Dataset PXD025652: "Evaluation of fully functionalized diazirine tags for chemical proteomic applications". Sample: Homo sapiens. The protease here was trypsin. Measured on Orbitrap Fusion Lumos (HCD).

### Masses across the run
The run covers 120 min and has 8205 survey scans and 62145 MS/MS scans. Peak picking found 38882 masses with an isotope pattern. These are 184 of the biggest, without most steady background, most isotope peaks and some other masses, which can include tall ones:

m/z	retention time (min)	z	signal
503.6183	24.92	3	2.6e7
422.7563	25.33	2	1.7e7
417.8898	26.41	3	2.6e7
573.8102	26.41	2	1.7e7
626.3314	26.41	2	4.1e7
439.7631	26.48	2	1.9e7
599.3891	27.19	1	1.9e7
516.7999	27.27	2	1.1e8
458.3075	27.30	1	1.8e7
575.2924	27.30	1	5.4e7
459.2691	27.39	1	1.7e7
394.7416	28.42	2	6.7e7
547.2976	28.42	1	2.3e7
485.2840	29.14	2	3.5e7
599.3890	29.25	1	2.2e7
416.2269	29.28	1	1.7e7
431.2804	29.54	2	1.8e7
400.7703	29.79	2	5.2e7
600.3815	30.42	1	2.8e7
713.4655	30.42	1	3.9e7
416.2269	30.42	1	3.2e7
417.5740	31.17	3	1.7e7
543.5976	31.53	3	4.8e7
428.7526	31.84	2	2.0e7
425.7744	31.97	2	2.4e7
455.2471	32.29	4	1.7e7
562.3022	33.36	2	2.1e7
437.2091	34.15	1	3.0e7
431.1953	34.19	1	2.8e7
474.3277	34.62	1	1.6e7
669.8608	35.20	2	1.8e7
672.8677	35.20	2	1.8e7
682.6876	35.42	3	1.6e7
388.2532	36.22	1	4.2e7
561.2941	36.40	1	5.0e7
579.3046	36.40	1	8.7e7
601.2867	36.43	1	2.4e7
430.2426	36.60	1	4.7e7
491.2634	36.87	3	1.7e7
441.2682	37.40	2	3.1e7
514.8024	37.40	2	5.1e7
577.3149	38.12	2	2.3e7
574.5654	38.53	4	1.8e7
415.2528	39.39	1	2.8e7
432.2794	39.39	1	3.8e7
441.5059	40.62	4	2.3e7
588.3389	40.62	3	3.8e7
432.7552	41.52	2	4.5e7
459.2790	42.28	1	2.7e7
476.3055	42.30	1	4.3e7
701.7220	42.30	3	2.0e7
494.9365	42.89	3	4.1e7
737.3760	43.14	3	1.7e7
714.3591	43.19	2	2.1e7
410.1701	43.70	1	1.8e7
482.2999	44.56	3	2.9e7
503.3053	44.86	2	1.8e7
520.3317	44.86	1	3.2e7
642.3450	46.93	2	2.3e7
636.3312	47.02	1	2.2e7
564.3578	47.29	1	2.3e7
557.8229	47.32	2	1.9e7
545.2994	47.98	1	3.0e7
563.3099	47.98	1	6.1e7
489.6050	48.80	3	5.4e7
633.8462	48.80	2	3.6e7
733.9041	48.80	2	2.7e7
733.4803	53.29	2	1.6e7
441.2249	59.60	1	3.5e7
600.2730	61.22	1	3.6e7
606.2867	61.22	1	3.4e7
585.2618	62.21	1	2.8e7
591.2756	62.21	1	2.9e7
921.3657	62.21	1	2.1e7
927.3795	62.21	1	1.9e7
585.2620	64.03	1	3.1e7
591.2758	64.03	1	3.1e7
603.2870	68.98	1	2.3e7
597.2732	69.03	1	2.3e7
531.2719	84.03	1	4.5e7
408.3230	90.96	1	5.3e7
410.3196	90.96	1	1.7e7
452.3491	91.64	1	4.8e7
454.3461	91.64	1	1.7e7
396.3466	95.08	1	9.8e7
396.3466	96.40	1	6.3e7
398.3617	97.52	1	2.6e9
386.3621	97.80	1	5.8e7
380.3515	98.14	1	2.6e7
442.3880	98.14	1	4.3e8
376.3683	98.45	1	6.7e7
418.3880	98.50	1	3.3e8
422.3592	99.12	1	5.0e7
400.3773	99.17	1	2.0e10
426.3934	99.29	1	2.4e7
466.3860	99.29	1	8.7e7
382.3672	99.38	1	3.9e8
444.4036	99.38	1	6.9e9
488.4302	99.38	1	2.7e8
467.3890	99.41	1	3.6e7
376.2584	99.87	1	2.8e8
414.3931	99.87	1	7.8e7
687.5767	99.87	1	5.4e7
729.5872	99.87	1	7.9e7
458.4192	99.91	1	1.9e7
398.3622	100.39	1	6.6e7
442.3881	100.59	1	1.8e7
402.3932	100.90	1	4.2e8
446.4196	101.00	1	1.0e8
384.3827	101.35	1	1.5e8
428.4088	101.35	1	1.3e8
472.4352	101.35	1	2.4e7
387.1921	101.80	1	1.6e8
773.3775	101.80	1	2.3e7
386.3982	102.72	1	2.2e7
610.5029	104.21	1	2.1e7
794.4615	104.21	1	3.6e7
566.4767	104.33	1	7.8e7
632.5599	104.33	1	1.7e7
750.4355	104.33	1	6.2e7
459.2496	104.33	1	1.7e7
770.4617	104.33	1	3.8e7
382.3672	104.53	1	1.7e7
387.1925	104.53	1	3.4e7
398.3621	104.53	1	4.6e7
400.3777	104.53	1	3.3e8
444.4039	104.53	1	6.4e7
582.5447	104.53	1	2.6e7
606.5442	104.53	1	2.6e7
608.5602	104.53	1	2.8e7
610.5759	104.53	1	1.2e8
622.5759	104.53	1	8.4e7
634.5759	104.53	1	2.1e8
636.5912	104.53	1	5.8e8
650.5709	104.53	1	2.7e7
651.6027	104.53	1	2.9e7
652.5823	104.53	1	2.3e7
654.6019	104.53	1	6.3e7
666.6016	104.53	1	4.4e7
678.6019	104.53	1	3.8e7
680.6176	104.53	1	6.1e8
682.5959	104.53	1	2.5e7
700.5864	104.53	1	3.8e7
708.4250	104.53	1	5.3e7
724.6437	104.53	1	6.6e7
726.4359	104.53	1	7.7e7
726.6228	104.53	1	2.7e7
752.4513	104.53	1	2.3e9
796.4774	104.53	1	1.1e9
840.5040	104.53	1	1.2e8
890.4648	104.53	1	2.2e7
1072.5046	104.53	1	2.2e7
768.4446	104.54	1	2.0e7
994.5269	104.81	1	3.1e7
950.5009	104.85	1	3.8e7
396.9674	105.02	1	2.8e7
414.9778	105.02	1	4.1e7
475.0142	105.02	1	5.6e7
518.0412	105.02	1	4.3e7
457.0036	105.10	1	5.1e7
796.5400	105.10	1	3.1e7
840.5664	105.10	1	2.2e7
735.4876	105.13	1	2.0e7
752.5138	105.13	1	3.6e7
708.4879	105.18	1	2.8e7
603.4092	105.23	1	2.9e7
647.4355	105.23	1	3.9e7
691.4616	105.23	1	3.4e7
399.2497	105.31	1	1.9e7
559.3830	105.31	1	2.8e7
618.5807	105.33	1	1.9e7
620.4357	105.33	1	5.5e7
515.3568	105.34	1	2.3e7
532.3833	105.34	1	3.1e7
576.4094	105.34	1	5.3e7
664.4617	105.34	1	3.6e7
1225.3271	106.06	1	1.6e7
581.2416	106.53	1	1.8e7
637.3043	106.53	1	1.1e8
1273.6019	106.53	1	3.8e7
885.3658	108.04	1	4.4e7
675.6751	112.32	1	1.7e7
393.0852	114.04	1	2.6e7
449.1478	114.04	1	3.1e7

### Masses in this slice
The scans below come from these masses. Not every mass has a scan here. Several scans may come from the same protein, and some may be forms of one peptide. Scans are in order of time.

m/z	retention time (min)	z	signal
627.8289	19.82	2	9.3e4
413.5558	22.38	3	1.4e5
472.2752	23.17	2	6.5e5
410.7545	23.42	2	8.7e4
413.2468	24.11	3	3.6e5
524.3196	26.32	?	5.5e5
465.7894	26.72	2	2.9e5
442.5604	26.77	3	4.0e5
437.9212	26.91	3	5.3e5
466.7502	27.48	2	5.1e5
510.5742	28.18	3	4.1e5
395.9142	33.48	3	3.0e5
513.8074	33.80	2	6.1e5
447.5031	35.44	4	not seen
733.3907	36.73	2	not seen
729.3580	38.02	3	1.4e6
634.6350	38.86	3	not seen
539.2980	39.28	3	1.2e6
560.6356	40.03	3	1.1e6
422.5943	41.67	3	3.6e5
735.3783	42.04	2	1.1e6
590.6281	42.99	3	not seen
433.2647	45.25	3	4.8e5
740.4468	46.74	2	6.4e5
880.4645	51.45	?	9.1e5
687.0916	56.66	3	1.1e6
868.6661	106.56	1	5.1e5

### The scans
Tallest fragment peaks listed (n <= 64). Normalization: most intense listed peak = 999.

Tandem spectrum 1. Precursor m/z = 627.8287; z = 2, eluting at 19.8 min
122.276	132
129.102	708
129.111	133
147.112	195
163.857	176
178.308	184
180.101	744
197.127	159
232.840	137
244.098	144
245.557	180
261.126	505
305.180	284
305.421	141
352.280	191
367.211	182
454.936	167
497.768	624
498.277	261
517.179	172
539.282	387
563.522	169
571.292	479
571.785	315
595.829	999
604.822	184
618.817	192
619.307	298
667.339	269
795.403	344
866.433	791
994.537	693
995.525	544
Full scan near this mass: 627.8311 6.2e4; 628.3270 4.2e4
Peaks accounted for: 595.829: precursor-CH4SO++, 866.433: y(8)+, 129.102: y(1)-H2O+, 994.537: y(9)+, 497.768: y(9)++, 261.126: b(2)+, 571.292: y(10)++, 539.282: y(10)-CH4SO++, 795.403: y(7)+, 619.307: precursor-NH3++, 305.180: y(3)+, 667.339: y(6)+, 147.112: y(1)+, 618.817: precursor-H2O++, 197.127: b(2)-CH4SO+
Shortlist:
- IM[Oxidation]KAQAYQTGK (confidence 99%)
From: Endoplasmin (HSP90B1, P14625) (or a close relative)

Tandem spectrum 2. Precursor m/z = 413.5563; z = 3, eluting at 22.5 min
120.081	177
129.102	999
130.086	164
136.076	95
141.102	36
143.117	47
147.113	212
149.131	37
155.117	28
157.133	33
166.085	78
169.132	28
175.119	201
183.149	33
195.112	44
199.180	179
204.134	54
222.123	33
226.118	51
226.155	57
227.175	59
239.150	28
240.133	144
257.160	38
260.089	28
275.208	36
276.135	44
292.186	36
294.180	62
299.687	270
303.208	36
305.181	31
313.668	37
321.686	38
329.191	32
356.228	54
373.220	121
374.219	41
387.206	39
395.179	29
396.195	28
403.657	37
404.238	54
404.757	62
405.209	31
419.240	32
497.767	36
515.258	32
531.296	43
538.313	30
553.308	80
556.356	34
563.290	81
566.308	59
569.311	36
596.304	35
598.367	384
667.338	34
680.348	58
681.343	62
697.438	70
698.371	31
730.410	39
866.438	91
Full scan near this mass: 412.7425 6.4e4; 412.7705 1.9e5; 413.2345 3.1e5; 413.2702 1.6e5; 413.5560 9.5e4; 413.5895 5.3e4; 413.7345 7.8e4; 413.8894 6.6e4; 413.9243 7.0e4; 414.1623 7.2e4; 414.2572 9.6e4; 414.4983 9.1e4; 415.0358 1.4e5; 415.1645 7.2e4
Relative to scan 1, the neutral mass is about 16.00 Da lighter. The peaks in common include scan 1's y(1)+, y(3)+, y(6)+, y(8)+ and y(9)++. Shifted by that mass, divided by the ion's charge: that scan's y(10)++ to 563.290.
Peaks accounted for: 129.102: y(1)-H2O+, 147.113: y(1)+, 130.086: y(1)-NH3+, 373.220: b(3)+, 136.076: Y immonium, 866.438: y(8)+, 563.290: y(10)++, 204.134: y(2)+, 313.668: b(6)-NH3++, 497.767: y(9)++, 596.304: y(5)+, 667.338: y(6)+, 305.181: y(3)+
Shortlist:
- IMKAQAYQTGK (confidence 99%)
From: Endoplasmin (HSP90B1, P14625) (or a close relative)

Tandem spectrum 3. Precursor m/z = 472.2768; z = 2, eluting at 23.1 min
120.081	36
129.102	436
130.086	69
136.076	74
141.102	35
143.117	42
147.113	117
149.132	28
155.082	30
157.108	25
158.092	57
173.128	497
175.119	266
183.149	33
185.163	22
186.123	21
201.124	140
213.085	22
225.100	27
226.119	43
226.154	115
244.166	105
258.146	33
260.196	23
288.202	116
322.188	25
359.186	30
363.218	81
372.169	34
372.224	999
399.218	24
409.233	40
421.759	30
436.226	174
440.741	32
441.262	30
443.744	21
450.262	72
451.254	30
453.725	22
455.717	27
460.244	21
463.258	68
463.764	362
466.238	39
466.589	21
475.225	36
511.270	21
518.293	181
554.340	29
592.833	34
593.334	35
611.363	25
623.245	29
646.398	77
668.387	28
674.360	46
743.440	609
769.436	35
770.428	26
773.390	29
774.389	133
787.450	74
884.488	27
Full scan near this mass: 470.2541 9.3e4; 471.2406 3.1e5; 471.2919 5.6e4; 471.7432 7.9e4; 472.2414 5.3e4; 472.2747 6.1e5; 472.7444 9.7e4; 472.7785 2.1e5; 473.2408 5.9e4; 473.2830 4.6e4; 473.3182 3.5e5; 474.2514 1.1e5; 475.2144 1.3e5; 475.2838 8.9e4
Peaks accounted for: 463.764: precursor-NH3++, 175.119: y(1)+, 787.450: y(9)+, 158.092: y(1)-NH3+, 674.360: y(8)+, 769.436: b(9)+, 441.262: b(5)+, 554.340: b(6)+, 668.387: b(8)+, 770.428: y(9)-NH3+, 157.108: y(1)-H2O+, 611.363: b(7)+
Shortlist:
- RLGGGLGGTR (confidence 90%)
From: U1 small nuclear ribonucleoprotein 70 kDa (SNRNP70, P08621)

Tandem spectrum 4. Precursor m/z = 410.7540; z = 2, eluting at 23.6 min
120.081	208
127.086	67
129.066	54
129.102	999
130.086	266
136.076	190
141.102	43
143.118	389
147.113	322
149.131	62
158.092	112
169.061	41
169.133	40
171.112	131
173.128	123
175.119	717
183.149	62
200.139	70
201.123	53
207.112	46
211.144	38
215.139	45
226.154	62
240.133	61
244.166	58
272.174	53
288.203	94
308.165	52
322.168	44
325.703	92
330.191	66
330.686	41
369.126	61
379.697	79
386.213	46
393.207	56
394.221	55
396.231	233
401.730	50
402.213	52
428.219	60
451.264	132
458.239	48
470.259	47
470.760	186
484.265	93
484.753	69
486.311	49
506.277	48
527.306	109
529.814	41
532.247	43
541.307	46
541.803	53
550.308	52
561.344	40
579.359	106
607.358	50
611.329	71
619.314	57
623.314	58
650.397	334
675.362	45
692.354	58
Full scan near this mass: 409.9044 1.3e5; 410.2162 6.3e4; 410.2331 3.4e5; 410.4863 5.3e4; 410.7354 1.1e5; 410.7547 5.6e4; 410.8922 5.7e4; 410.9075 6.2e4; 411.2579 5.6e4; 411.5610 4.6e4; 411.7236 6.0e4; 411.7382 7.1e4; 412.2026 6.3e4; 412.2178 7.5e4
Peaks accounted for: 175.119: y(1)+, 143.118: a(2)+, 650.397: y(5)+, 136.076: Y immonium, 451.264: y(3)+, 171.112: b(2)+, 158.092: y(1)-NH3+, 579.359: y(4)+, 288.203: y(2)+, 325.703: y(5)++
Shortlist:
- AVAKYLR (confidence 80%)
From: Translocation protein SEC62 (SEC62, Q99442), if the peptide is right

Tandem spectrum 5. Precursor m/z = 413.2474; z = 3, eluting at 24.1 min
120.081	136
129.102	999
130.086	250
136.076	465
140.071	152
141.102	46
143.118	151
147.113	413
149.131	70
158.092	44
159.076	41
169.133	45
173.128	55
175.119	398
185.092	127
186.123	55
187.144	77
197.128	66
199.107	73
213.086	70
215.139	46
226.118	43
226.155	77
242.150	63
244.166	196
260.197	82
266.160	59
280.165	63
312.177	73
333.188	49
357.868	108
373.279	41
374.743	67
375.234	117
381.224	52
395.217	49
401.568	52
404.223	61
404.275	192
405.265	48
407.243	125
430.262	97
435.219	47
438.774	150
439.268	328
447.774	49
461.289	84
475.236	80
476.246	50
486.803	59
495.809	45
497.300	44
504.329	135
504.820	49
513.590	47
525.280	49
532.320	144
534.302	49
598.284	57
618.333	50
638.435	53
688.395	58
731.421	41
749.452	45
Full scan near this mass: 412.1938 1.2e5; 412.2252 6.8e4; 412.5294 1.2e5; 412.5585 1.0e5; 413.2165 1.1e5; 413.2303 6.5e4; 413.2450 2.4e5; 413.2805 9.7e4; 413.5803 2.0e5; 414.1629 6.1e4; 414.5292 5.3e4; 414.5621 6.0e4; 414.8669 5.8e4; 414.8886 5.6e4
Peaks accounted for: 129.102: y(1)-H2O+, 147.113: y(1)+, 439.268: y(7)-NH3++, 130.086: y(1)-NH3+, 407.243: precursor-H2O+++, 375.234: y(6)-NH3++, 260.197: y(2)+, 187.144: y(3)++, 213.086: b(2)-H2O+, 638.435: y(5)+, 495.809: y(8)-NH3++, 373.279: y(3)+
Shortlist:
- ETLQQHKLLK (confidence 99%)
From: Endoplasmin (HSP90B1, P14625) (or a close relative)

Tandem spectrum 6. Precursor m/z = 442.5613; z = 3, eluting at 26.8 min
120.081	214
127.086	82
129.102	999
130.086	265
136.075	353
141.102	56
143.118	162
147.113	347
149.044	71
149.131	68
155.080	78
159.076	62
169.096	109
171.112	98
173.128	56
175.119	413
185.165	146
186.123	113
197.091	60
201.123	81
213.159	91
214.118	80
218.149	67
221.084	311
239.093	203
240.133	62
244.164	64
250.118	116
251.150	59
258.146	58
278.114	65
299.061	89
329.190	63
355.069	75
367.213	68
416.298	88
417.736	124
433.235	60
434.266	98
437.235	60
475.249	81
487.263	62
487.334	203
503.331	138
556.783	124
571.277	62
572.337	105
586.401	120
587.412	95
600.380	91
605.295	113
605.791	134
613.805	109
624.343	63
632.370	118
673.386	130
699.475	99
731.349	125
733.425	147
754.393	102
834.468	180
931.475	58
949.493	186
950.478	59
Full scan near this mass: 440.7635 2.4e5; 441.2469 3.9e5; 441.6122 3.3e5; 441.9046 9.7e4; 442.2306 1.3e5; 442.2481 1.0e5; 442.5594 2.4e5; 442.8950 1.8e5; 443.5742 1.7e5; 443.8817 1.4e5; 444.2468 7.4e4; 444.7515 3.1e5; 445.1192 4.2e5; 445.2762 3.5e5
Peaks accounted for: 175.119: y(1)+, 136.075: Y immonium, 949.493: y(8)+, 834.468: y(7)+, 733.425: y(6)+, 503.331: y(4)+, 605.791: y(10)-NH3++ iso1, 417.736: y(7)++, 556.783: y(9)++, 632.370: y(5)+, 186.123: a(2)+, 605.295: y(10)-NH3++, 613.805: y(10)++, 416.298: y(3)+, 475.249: y(8)++, 214.118: b(2)+, 367.213: y(6)++, 197.091: b(2)-NH3+, 931.475: y(8)-H2O+
Shortlist:
- VNYDTTESKLR (confidence 99%)
From: U1 small nuclear ribonucleoprotein 70 kDa (SNRNP70, P08621)

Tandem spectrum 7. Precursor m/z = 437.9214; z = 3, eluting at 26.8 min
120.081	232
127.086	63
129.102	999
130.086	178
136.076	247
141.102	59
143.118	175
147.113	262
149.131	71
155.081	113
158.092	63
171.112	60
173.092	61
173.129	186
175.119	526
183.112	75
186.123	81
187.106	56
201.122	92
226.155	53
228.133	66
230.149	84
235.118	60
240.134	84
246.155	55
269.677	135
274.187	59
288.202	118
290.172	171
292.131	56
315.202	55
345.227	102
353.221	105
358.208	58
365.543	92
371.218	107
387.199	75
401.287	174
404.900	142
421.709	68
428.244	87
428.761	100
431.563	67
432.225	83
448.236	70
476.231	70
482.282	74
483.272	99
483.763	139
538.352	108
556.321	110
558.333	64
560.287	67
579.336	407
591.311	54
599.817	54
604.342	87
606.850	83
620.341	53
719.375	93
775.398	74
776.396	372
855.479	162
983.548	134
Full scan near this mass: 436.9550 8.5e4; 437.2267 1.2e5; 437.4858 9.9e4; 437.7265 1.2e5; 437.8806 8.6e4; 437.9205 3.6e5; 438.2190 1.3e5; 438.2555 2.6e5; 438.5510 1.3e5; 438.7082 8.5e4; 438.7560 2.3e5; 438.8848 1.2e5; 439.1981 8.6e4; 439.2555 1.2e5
Peaks accounted for: 175.119: y(1)+, 579.336: y(5)+, 136.076: Y immonium, 173.129: a(2)+, 290.172: y(5)++, 855.479: y(7)+, 404.900: y(10)+++, 483.763: y(8)-NH3++, 983.548: y(8)+, 556.321: y(9)++, 371.218: y(9)+++, 345.227: y(3)+, 201.122: b(2)+, 428.244: y(7)++, 606.850: y(10)++, 183.112: b(2)-H2O+, 482.282: y(4)+, 158.092: y(1)-NH3+, 358.208: b(6)-H2O++, 246.155: y(2)+, 620.341: b(5)+
Shortlist:
- VTKQYLPHVAR (confidence 99%)
From: Surfeit locus protein 4 (SURF4, O15260)

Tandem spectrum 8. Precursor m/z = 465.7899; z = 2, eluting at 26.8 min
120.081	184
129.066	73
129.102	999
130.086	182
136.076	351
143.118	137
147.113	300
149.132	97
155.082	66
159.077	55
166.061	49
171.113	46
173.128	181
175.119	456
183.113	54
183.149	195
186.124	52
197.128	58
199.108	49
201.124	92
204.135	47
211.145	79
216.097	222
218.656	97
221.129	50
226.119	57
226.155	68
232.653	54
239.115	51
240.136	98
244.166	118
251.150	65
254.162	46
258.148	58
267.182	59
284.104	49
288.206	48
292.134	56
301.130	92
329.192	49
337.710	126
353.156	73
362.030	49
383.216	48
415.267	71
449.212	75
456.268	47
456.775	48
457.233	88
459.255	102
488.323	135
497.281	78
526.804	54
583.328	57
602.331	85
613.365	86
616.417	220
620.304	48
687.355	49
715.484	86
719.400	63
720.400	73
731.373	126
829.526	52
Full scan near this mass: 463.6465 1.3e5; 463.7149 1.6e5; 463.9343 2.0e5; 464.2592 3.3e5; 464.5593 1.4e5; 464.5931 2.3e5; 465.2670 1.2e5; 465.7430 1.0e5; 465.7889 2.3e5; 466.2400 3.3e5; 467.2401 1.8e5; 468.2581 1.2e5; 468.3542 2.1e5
Peaks accounted for: 175.119: y(1)+, 216.097: b(2)+, 616.417: y(5)+, 488.323: y(4)+, 715.484: y(6)+, 415.267: y(7)++, 829.526: y(7)+, 288.206: y(2)+
Shortlist:
- TNVKVTLR (confidence 98%)
From: Heat shock protein 75 kDa, mitochondrial (TRAP1, Q12931)

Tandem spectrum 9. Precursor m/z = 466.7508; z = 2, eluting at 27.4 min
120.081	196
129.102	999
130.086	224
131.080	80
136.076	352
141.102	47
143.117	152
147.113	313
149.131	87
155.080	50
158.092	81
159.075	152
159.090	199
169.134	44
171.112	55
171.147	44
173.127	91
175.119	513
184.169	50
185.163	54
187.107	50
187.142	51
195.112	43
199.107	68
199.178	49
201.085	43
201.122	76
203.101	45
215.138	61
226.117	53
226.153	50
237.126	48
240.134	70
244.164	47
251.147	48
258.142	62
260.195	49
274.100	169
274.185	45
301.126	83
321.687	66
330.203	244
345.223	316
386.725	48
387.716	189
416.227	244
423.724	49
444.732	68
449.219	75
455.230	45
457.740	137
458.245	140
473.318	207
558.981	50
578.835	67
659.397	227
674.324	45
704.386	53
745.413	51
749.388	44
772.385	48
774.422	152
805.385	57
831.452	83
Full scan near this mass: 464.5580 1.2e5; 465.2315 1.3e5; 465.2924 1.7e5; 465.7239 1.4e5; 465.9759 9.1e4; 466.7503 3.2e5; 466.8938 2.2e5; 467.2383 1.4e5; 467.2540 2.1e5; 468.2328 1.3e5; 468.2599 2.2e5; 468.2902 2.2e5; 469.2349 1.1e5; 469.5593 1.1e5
Peaks accounted for: 175.119: y(1)+, 345.223: y(3)+, 416.227: y(7)++, 330.203: y(5)++, 659.397: y(5)+, 473.318: y(4)+, 159.090: W immonium, 387.716: y(6)++, 274.100: b(3)+, 159.075: b(2)+, 143.117: internal-GL-CO, 774.422: y(6)+, 458.245: precursor-H2O++ iso1, 457.740: precursor-H2O++, 831.452: y(7)+, 158.092: y(1)-NH3+, 131.080: a(2)+, 321.687: y(5)-NH3++, 171.112: internal-GL
Shortlist:
- TGDWKGLR (confidence 99%)
From: Large ribosomal subunit protein uL11 (RPL12, P30050)

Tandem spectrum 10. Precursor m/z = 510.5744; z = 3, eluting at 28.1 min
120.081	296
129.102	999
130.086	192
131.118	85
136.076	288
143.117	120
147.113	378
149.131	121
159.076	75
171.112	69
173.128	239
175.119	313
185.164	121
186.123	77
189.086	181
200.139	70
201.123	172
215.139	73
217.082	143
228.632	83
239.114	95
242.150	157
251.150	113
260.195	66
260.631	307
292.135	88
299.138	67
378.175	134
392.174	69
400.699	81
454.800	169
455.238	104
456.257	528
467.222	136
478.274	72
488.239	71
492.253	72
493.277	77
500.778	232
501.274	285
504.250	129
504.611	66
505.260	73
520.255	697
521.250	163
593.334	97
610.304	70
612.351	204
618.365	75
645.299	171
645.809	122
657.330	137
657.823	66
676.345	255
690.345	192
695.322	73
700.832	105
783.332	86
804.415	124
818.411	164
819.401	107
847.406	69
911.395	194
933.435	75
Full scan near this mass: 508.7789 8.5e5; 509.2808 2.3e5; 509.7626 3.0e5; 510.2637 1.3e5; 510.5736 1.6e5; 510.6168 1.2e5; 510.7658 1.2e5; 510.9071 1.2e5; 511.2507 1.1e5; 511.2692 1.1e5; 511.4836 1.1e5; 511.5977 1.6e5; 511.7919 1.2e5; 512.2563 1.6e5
Peaks accounted for: 520.255: y(4)+, 456.257: y(4)-CH4SO+, 175.119: y(1)+, 260.631: y(4)++, 120.081: F immonium, 676.345: y(6)+, 911.395: b(9)+, 189.086: a(2)+, 521.250: y(9)++, 217.082: b(2)+, 783.332: b(7)+, 228.632: y(4)-CH4SO++, 392.174: b(7)++
Shortlist:
- SEGKSM[Oxidation]FAGVPTM[Oxidation]R (confidence 99%)
From: Surfeit locus protein 4 (SURF4, O15260)

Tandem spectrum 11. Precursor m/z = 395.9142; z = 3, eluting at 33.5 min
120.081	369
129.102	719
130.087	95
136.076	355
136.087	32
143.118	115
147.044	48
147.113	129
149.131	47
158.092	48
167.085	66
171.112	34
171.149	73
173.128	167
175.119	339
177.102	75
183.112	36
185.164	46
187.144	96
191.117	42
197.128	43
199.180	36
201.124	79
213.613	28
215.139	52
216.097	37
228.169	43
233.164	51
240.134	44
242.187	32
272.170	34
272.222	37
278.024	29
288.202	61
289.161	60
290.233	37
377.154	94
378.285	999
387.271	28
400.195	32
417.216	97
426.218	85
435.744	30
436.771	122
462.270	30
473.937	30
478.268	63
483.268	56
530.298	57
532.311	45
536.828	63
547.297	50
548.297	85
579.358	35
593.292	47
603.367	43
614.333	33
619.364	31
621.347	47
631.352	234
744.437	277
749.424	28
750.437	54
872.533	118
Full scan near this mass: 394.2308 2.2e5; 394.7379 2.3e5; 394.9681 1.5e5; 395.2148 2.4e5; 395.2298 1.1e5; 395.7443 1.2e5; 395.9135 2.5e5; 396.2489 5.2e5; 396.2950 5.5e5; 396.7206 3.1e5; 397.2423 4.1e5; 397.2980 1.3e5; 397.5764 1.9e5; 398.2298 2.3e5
Peaks accounted for: 175.119: y(1)+, 744.437: y(6)+, 631.352: y(5)+, 436.771: y(7)++, 872.533: y(7)+, 417.216: y(3)+, 187.144: a(2)+, 536.828: y(9)++, 289.161: y(2)+, 530.298: y(4)+, 215.139: b(2)+, 158.092: y(1)-NH3+, 197.128: b(2)-H2O+, 614.333: y(5)-NH3+, 400.195: y(3)-NH3+
Shortlist:
- ITVKLTIQNR (confidence 99%)
From: Large ribosomal subunit protein uL11 (RPL12, P30050)

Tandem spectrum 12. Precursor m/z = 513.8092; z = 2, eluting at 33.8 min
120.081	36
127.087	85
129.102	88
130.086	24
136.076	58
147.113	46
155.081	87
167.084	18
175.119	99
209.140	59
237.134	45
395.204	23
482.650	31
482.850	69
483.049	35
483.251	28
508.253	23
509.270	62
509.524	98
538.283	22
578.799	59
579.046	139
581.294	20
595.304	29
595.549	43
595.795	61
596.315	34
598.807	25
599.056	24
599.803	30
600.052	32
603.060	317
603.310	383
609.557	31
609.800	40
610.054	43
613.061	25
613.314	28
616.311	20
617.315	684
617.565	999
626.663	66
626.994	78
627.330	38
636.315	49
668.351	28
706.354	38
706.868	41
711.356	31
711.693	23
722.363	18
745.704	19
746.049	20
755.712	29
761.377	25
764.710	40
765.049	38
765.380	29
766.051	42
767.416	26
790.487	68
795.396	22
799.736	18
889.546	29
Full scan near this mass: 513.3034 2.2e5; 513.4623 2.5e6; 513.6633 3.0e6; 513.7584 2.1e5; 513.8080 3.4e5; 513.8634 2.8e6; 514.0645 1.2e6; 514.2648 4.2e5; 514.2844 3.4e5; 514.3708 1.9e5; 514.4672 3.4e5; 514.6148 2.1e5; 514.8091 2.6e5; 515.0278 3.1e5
Peaks accounted for: 129.102: y(1)-H2O+, 790.487: y(7)+, 209.140: a(2)+, 147.113: y(1)+, 237.134: b(2)+, 120.081: F immonium, 889.546: y(8)+, 668.351: b(6)+, 767.416: b(7)+, 130.086: y(1)-NH3+
Shortlist:
- HVVFGQVIK (confidence 90%)
From: Peptidyl-prolyl cis-trans isomerase D (PPID, Q08752)

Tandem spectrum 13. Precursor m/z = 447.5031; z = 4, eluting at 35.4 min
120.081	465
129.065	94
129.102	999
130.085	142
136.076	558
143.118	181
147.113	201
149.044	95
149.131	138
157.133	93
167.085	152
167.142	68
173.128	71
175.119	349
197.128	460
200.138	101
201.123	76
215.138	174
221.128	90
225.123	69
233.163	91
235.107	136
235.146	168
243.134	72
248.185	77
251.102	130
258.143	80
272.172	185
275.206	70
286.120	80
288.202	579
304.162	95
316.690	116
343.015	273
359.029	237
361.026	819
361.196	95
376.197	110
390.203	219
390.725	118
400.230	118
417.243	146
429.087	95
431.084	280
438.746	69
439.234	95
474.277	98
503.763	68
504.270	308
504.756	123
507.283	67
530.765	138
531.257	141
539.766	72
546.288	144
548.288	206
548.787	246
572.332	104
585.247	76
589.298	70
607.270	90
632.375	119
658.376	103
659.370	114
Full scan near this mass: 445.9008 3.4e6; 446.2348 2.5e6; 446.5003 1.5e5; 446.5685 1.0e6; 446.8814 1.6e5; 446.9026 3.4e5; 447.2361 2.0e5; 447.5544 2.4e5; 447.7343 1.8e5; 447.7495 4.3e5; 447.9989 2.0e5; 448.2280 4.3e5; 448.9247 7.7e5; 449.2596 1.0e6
Peaks accounted for: 175.119: y(1)+, 572.332: y(9)++, 474.277: y(3)+, 361.196: y(2)+, 201.123: b(2)+, 173.128: a(2)+, 589.298: y(4)+, 507.283: y(8)-NH3++
Shortlist:
- LSSVQQILQLSDLWR via the M+1 peak (confidence 55%)
From: Uncharacterized protein KIAA2013 (KIAA2013, Q8IYS2), if the peptide is right

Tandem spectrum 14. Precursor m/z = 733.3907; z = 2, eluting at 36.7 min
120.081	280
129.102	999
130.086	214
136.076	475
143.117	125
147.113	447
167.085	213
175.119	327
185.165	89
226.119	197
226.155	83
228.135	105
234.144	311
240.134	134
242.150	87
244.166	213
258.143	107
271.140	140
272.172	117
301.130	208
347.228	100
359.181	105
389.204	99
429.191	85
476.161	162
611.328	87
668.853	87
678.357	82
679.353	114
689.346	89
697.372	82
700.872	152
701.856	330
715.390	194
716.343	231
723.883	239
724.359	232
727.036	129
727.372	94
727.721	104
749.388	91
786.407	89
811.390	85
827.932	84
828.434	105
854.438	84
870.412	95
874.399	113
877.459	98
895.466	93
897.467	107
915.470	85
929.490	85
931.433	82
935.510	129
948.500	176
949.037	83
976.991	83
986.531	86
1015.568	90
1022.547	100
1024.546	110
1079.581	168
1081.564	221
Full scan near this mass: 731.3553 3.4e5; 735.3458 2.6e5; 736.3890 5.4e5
Peaks accounted for: 129.102: y(1)-H2O+, 147.113: y(1)+, 120.081: F immonium, 723.883: precursor-H2O++, 1081.564: y(9)+, 130.086: y(1)-NH3+, 271.140: b(3)+, 1024.546: y(8)+, 258.143: y(2)-H2O+, 749.388: y(6)+, 697.372: y(12)++
Shortlist:
- AAQLGFKTVC[Carbamidomethyl]IEK via the M+1 peak (confidence 90%)
From: Dihydrolipoyl dehydrogenase, mitochondrial (DLD, P09622)

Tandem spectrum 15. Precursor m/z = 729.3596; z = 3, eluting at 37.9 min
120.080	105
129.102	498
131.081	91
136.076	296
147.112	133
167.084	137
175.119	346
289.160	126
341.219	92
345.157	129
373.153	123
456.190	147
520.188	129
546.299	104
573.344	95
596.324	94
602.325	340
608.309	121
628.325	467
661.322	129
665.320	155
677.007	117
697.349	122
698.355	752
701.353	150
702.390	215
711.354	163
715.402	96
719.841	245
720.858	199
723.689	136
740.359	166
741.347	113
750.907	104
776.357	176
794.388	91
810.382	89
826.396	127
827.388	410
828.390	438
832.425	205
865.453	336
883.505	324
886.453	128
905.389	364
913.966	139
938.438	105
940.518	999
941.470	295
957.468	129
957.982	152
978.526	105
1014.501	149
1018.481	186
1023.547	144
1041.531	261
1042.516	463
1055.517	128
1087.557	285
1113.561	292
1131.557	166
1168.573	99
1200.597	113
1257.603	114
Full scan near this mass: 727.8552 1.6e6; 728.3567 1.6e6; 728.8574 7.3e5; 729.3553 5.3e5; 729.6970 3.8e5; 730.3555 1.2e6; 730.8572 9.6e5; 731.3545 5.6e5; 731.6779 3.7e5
Peaks accounted for: 905.389: y(7)+, 175.119: y(1)+, 136.076: Y immonium, 1113.561: y(9)-H2O+, 832.425: y(13)++, 1018.481: y(8)+, 776.357: y(6)+, 1131.557: y(9)+, 1014.501: y(16)++, 913.966: y(14)++, 723.689: precursor-NH3+++, 957.468: y(15)++, 661.322: y(5)+, 1055.517: b(9)+, 289.160: y(2)+, 697.349: b(12)-NH3++, 546.299: y(4)+, 750.907: y(12)++, 131.081: a(2)+
Shortlist:
- GTNSYYKLQLLEDDKENR (confidence 99%)
From: Poly [ADP-ribose] polymerase 1 (PARP1, P09874)
Further peaks fit a co-eluting peptide: M[Oxidation]GPAM[Oxidation]GPALGAGIER, 2+, precursor 730.35. Ions: 373.153: b(4)+, 520.188: b(5)+, 602.325: y(6)+, 940.518: y(10)+, 1087.557: y(11)+

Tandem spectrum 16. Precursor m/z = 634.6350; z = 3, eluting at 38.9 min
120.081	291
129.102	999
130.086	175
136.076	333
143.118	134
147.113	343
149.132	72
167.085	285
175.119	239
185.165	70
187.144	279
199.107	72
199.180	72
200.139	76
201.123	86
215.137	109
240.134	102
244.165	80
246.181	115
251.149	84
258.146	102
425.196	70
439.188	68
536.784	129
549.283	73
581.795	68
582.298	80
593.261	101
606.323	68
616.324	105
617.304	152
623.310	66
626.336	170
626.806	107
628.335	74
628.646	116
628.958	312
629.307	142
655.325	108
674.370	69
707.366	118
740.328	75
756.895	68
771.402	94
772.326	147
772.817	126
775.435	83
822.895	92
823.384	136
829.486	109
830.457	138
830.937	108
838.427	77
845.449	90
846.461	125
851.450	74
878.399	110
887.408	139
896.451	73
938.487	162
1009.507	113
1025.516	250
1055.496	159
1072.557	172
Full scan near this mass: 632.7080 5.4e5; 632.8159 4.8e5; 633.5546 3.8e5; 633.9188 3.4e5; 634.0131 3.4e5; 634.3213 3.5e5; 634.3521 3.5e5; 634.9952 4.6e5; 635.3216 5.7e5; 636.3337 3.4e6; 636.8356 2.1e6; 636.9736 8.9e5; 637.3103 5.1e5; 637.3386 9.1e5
Peaks accounted for: 129.102: y(1)-H2O+, 147.113: y(1)+, 136.076: Y immonium, 628.958: precursor-NH3+++, 120.081: F immonium, 1025.516: y(9)+, 130.086: y(1)-NH3+, 938.487: y(8)+, 772.326: b(13)++, 887.408: y(15)++, 246.181: y(2)+, 878.399: b(15)++, 655.325: y(11)++, 240.134: b(2)-H2O+, 258.146: b(2)+, 593.261: b(5)+, 822.895: y(14)++, 582.298: y(10)++ iso1, 740.328: b(6)+, 851.450: y(7)+, 439.188: b(7)++, 581.795: y(10)++
Shortlist:
- KEGYDFHSSSEFEIVK (confidence 99%)
From: Alpha-centractin (ACTR1A, P61163)

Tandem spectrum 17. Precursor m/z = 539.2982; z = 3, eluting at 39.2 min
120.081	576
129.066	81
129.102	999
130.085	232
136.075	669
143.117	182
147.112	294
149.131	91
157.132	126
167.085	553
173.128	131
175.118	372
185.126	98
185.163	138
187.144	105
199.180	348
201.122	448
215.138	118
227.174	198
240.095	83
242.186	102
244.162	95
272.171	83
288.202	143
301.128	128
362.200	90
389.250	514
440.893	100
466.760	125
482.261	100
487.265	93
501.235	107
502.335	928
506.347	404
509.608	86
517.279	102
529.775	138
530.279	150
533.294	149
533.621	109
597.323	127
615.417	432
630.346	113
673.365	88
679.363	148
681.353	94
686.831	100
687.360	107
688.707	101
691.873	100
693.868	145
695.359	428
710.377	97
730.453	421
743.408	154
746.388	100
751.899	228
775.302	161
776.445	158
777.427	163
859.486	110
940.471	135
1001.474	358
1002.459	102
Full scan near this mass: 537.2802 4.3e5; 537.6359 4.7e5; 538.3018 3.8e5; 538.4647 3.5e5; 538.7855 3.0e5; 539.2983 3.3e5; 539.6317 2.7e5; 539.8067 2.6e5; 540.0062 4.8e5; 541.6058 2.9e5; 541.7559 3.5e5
Peaks accounted for: 502.335: y(4)+, 389.250: y(3)+, 615.417: y(5)+, 695.359: y(12)++, 730.453: y(6)+, 175.118: y(1)+, 1001.474: b(9)+, 199.180: a(2)+, 751.899: y(13)++, 227.174: b(2)+, 533.294: precursor-H2O+++, 288.202: y(2)+, 859.486: y(7)+, 533.621: precursor-NH3+++, 501.235: b(9)++, 487.265: y(8)++
Shortlist:
- ILKC[Carbamidomethyl]AGNEDIITLR (confidence 99%)
From: Proliferating cell nuclear antigen (PCNA, P12004)

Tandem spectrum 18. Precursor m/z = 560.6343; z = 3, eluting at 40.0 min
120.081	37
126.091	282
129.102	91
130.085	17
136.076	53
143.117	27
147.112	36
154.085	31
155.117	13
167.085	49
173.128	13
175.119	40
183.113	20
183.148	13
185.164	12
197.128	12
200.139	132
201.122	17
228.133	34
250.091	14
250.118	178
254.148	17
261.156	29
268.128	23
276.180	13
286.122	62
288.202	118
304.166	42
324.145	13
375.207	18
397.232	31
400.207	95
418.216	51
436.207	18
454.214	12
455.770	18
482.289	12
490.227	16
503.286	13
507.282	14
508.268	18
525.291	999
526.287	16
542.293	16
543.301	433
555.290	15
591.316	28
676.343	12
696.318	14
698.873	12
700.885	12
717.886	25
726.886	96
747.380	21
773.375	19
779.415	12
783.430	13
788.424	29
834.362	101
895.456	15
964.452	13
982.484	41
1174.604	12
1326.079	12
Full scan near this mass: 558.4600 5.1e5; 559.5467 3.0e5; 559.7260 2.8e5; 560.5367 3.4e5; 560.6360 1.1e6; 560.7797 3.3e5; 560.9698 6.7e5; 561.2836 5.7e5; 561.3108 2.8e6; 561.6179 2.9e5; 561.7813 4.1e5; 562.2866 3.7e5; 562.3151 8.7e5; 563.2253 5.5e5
Peaks accounted for: 200.139: a(2)+, 726.886: y(14)++, 129.102: y(1)-H2O+, 982.484: y(9)+, 120.081: F immonium, 147.112: y(1)+, 228.133: b(2)+, 261.156: y(2)+, 591.316: y(11)++, 717.886: y(14)-H2O++, 268.128: b(3)-NH3+, 130.085: y(1)-NH3+, 895.456: y(8)+, 783.430: y(15)++
Shortlist:
- NLGTIAKSGTSEFLNK (confidence 90%)
From: Endoplasmin (HSP90B1, P14625)

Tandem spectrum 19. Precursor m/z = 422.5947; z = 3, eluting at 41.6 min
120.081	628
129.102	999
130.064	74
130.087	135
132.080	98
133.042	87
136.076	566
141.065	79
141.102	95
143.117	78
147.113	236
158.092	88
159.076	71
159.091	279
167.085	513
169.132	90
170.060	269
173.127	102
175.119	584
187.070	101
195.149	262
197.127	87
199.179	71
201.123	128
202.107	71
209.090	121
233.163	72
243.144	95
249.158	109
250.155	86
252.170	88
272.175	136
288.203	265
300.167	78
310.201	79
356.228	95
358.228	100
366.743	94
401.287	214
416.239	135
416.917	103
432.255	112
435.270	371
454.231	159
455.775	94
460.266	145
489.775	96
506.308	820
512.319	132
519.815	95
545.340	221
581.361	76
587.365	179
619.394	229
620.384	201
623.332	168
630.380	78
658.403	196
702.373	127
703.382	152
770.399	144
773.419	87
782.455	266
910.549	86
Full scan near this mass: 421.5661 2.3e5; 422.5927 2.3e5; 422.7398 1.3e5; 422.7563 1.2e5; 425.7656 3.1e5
Peaks accounted for: 506.308: y(4)+, 120.081: F immonium, 175.119: y(1)+, 136.076: Y immonium, 435.270: y(3)+, 782.455: y(6)+, 288.203: y(2)+, 619.394: y(5)+, 512.319: y(8)++, 416.917: precursor-NH3+++, 356.228: b(3)+, 243.144: b(2)+, 455.775: y(7)++, 158.092: y(1)-NH3+, 910.549: y(7)+, 310.201: y(5)++
Shortlist:
- NKLKYLAFLR (confidence 99%)
From: Large ribosomal subunit protein uL13 (RPL13A, P40429)

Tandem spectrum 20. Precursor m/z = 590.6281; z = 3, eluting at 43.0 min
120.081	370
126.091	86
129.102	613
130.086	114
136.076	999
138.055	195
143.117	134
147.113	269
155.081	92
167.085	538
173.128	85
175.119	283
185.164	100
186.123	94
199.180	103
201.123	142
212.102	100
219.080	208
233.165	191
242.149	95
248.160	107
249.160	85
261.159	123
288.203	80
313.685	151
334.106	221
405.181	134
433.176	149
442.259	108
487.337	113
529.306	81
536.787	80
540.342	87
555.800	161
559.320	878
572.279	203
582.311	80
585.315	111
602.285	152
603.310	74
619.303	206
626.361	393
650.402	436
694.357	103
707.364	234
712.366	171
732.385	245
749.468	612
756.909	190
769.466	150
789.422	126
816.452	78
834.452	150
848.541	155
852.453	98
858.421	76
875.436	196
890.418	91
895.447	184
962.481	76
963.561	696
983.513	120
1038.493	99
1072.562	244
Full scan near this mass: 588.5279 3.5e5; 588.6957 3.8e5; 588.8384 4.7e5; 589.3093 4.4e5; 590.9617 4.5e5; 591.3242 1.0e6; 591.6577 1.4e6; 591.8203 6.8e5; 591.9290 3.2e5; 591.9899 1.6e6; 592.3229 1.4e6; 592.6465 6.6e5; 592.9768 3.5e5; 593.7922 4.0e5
Peaks accounted for: 136.076: Y immonium, 129.102: y(1)-H2O+, 147.113: y(1)+, 732.385: y(6)+, 619.303: y(5)+, 875.436: b(7)+, 895.447: y(7)+, 712.366: b(6)+, 130.086: y(1)-NH3+, 248.160: y(2)+, 694.357: b(6)-H2O+, 1038.493: b(8)+
Shortlist:
- YGKSLYYYIQQDTK (confidence 90%)
From: Annexin A2 (ANXA2, P07355) (or a close relative)

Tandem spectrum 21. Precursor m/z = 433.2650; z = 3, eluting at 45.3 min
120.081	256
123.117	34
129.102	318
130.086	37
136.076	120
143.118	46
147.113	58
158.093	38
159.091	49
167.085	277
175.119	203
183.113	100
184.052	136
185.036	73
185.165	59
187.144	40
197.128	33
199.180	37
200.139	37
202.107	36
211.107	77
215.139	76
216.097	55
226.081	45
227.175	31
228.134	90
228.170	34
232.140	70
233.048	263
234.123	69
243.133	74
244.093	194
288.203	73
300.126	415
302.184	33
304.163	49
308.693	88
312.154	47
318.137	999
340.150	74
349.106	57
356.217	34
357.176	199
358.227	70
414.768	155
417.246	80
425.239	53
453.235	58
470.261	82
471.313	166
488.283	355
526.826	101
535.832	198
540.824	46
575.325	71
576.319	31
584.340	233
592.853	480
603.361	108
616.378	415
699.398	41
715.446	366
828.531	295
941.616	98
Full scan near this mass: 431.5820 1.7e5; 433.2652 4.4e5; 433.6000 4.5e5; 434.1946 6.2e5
Peaks accounted for: 592.853: y(10)++, 616.378: y(5)+, 715.446: y(6)+, 488.283: y(4)+, 828.531: y(7)+, 584.340: y(10)-NH3++, 175.119: y(1)+, 357.176: b(3)+, 535.832: y(9)++, 244.093: internal-NE, 471.313: y(8)++, 414.768: y(7)++, 526.826: y(9)-H2O++, 941.616: y(8)+, 228.134: b(2)+, 308.693: y(5)++, 470.261: b(4)+, 417.246: y(3)+, 211.107: b(2)-NH3+, 215.139: internal-EL-CO, 243.133: internal-EL, 340.150: b(3)-NH3+, 358.227: y(6)++, 453.235: b(4)-NH3+, 216.097: internal-NE-CO, 304.163: y(2)+, 226.081: internal-NE-H2O, 158.093: y(1)-NH3+, 199.180: internal-LL-CO, 200.139: a(2)+, 228.170: internal-VK, 356.217: internal-ELL, 227.175: internal-LL
Shortlist:
- LNELLVKALER (confidence 99%)
From: Heat shock protein 75 kDa, mitochondrial (TRAP1, Q12931)

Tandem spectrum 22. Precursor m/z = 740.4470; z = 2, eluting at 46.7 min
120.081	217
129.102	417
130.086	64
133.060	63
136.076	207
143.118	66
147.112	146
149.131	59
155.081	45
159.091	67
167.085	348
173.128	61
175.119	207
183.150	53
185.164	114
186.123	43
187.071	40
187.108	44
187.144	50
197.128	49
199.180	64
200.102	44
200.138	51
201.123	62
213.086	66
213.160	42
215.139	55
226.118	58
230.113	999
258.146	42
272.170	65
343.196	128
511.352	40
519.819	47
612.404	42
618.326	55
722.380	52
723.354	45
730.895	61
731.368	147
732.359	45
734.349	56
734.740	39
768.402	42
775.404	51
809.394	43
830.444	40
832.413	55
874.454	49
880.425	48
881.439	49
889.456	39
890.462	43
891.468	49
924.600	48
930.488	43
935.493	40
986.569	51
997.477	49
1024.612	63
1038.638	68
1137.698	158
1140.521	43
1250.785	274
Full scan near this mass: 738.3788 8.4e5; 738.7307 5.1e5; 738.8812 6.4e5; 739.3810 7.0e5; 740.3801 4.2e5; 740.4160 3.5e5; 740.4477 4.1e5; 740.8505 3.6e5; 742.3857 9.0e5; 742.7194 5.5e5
Peaks accounted for: 230.113: y(2)+, 1250.785: b(13)+, 1137.698: b(12)+, 343.196: y(3)+, 1038.638: b(11)+, 213.086: y(2)-NH3+, 199.180: a(2)+, 133.060: y(1)+, 924.600: b(9)+, 519.819: b(11)++, 612.404: b(6)+, 511.352: b(5)+
Shortlist:
- LLGKVTIAQGGVLPN (confidence 99%)
From: Histone H2A type 2-A (H2AC18, Q6FI13) (or a close relative)

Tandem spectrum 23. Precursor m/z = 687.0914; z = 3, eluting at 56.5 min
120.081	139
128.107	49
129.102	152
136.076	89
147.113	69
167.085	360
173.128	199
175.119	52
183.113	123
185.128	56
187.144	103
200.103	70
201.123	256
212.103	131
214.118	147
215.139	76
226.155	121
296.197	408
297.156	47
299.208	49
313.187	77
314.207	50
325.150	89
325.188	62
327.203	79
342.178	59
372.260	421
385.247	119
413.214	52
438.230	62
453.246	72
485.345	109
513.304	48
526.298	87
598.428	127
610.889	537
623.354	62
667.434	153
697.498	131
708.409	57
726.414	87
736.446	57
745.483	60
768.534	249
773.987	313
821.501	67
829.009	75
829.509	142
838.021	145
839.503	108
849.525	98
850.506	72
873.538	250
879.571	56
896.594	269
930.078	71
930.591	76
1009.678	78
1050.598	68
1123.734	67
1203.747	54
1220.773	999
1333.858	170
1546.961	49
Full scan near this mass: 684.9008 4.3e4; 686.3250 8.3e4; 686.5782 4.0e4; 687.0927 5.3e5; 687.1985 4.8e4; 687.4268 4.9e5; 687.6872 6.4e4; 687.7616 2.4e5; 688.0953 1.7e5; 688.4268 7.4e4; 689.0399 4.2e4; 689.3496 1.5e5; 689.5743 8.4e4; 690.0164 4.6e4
Peaks accounted for: 1220.773: y(11)+, 610.889: y(11)++, 372.260: y(3)+, 296.197: b(3)-H2O+, 773.987: y(15)++, 896.594: y(8)+, 201.123: b(2)+, 873.538: y(17)++, 768.534: y(7)+, 173.128: a(2)+, 1333.858: y(12)+, 667.434: y(12)++, 129.102: y(1)-H2O+, 214.118: internal-GGV, 838.021: y(16)++, 829.509: y(16)-NH3++, 697.498: y(6)+, 212.103: internal-PN, 598.428: y(5)+, 183.113: b(2)-H2O+, 226.155: internal-PK, 385.247: b(4)+, 485.345: y(4)+, 839.503: b(9)+, 187.144: internal-TI-CO, 726.414: b(8)+, 327.203: internal-GGVL, 1009.678: y(9)+, 313.187: internal-IAQ, 215.139: internal-TI, 453.246: internal-PNIQ, 930.078: y(18)++, 200.103: internal-AQ, 147.113: y(1)+, 1050.598: b(11)+, 325.188: internal-LPN, 623.354: internal-PNIQAV, 745.483: y(14)++, 342.178: internal-QGGV, 708.409: b(8)-H2O+, 185.128: internal-IA, 879.571: y(8)-NH3+, 1203.747: y(11)-NH3+, 314.207: b(3)+, 1546.961: y(15)+, 513.304: b(5)+
Shortlist:
- VTIAQGGVLPNIQAVLLPKK (confidence 99%)
From: Histone H2A type 2-A (H2AC18, Q6FI13) (or a close relative)

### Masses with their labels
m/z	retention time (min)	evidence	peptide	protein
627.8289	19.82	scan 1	IM[Oxidation]KAQAYQTGK	HSP90B1 (or a close relative)
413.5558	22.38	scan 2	IMKAQAYQTGK	HSP90B1 (or a close relative)
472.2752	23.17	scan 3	RLGGGLGGTR	SNRNP70
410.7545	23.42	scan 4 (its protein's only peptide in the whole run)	AVAKYLR (uncertain)	SEC62, if the peptide is right (rests on one peptide)
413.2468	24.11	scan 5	ETLQQHKLLK	HSP90B1 (or a close relative)
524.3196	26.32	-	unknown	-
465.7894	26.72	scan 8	TNVKVTLR	TRAP1
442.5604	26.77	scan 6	VNYDTTESKLR	SNRNP70
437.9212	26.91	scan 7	VTKQYLPHVAR	SURF4
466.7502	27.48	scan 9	TGDWKGLR	RPL12
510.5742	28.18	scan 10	SEGKSM[Oxidation]FAGVPTM[Oxidation]R	SURF4
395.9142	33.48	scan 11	ITVKLTIQNR	RPL12
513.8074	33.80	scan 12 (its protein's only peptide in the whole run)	HVVFGQVIK	PPID (rests on one peptide)
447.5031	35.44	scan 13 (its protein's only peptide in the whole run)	LSSVQQILQLSDLWR via the M+1 peak (uncertain)	KIAA2013, if the peptide is right (rests on one peptide)
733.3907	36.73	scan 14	AAQLGFKTVC[Carbamidomethyl]IEK via the M+1 peak	DLD
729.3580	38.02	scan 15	GTNSYYKLQLLEDDKENR	PARP1
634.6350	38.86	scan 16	KEGYDFHSSSEFEIVK	ACTR1A
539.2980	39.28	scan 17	ILKC[Carbamidomethyl]AGNEDIITLR	PCNA
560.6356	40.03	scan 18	NLGTIAKSGTSEFLNK	HSP90B1
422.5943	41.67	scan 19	NKLKYLAFLR	RPL13A
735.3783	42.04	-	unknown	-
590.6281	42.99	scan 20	YGKSLYYYIQQDTK	ANXA2 (or a close relative)
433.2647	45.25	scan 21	LNELLVKALER	TRAP1
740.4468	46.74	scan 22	LLGKVTIAQGGVLPN	H2AC18 (or a close relative)
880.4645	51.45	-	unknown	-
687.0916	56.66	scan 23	VTIAQGGVLPNIQAVLLPKK	H2AC18 (or a close relative)
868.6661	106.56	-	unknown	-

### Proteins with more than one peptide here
- Scans 1, 2, 5 and 18: 3 peptides of Endoplasmin (HSP90B1, P14625). These scans cover residues 162-177, 449-458 and 661-671 of its 803 residues. 2 of the peptides could also come from a close relative.
- Scans 3 and 6: 2 peptides of U1 small nuclear ribonucleoprotein 70 kDa (SNRNP70, P08621). These scans cover residues 110-120 and 191-200 of its 437 residues.
- Scans 7 and 10: 2 peptides of Surfeit locus protein 4 (SURF4, O15260). These scans cover residues 20-30 and 136-149 of its 269 residues.
- Scans 8 and 21: 2 peptides of Heat shock protein 75 kDa, mitochondrial (TRAP1, Q12931). These scans cover residues 595-602 and 693-703 of its 704 residues.
- Scans 9 and 11: 2 peptides of Large ribosomal subunit protein uL11 (RPL12, P30050). These scans cover residues 50-67 of its 165 residues.
- Scans 22 and 23: 2 peptides of Histone H2A type 2-A (H2AC18, Q6FI13). These scans cover residues 97-120 of its 130 residues. Each could also come from a close relative.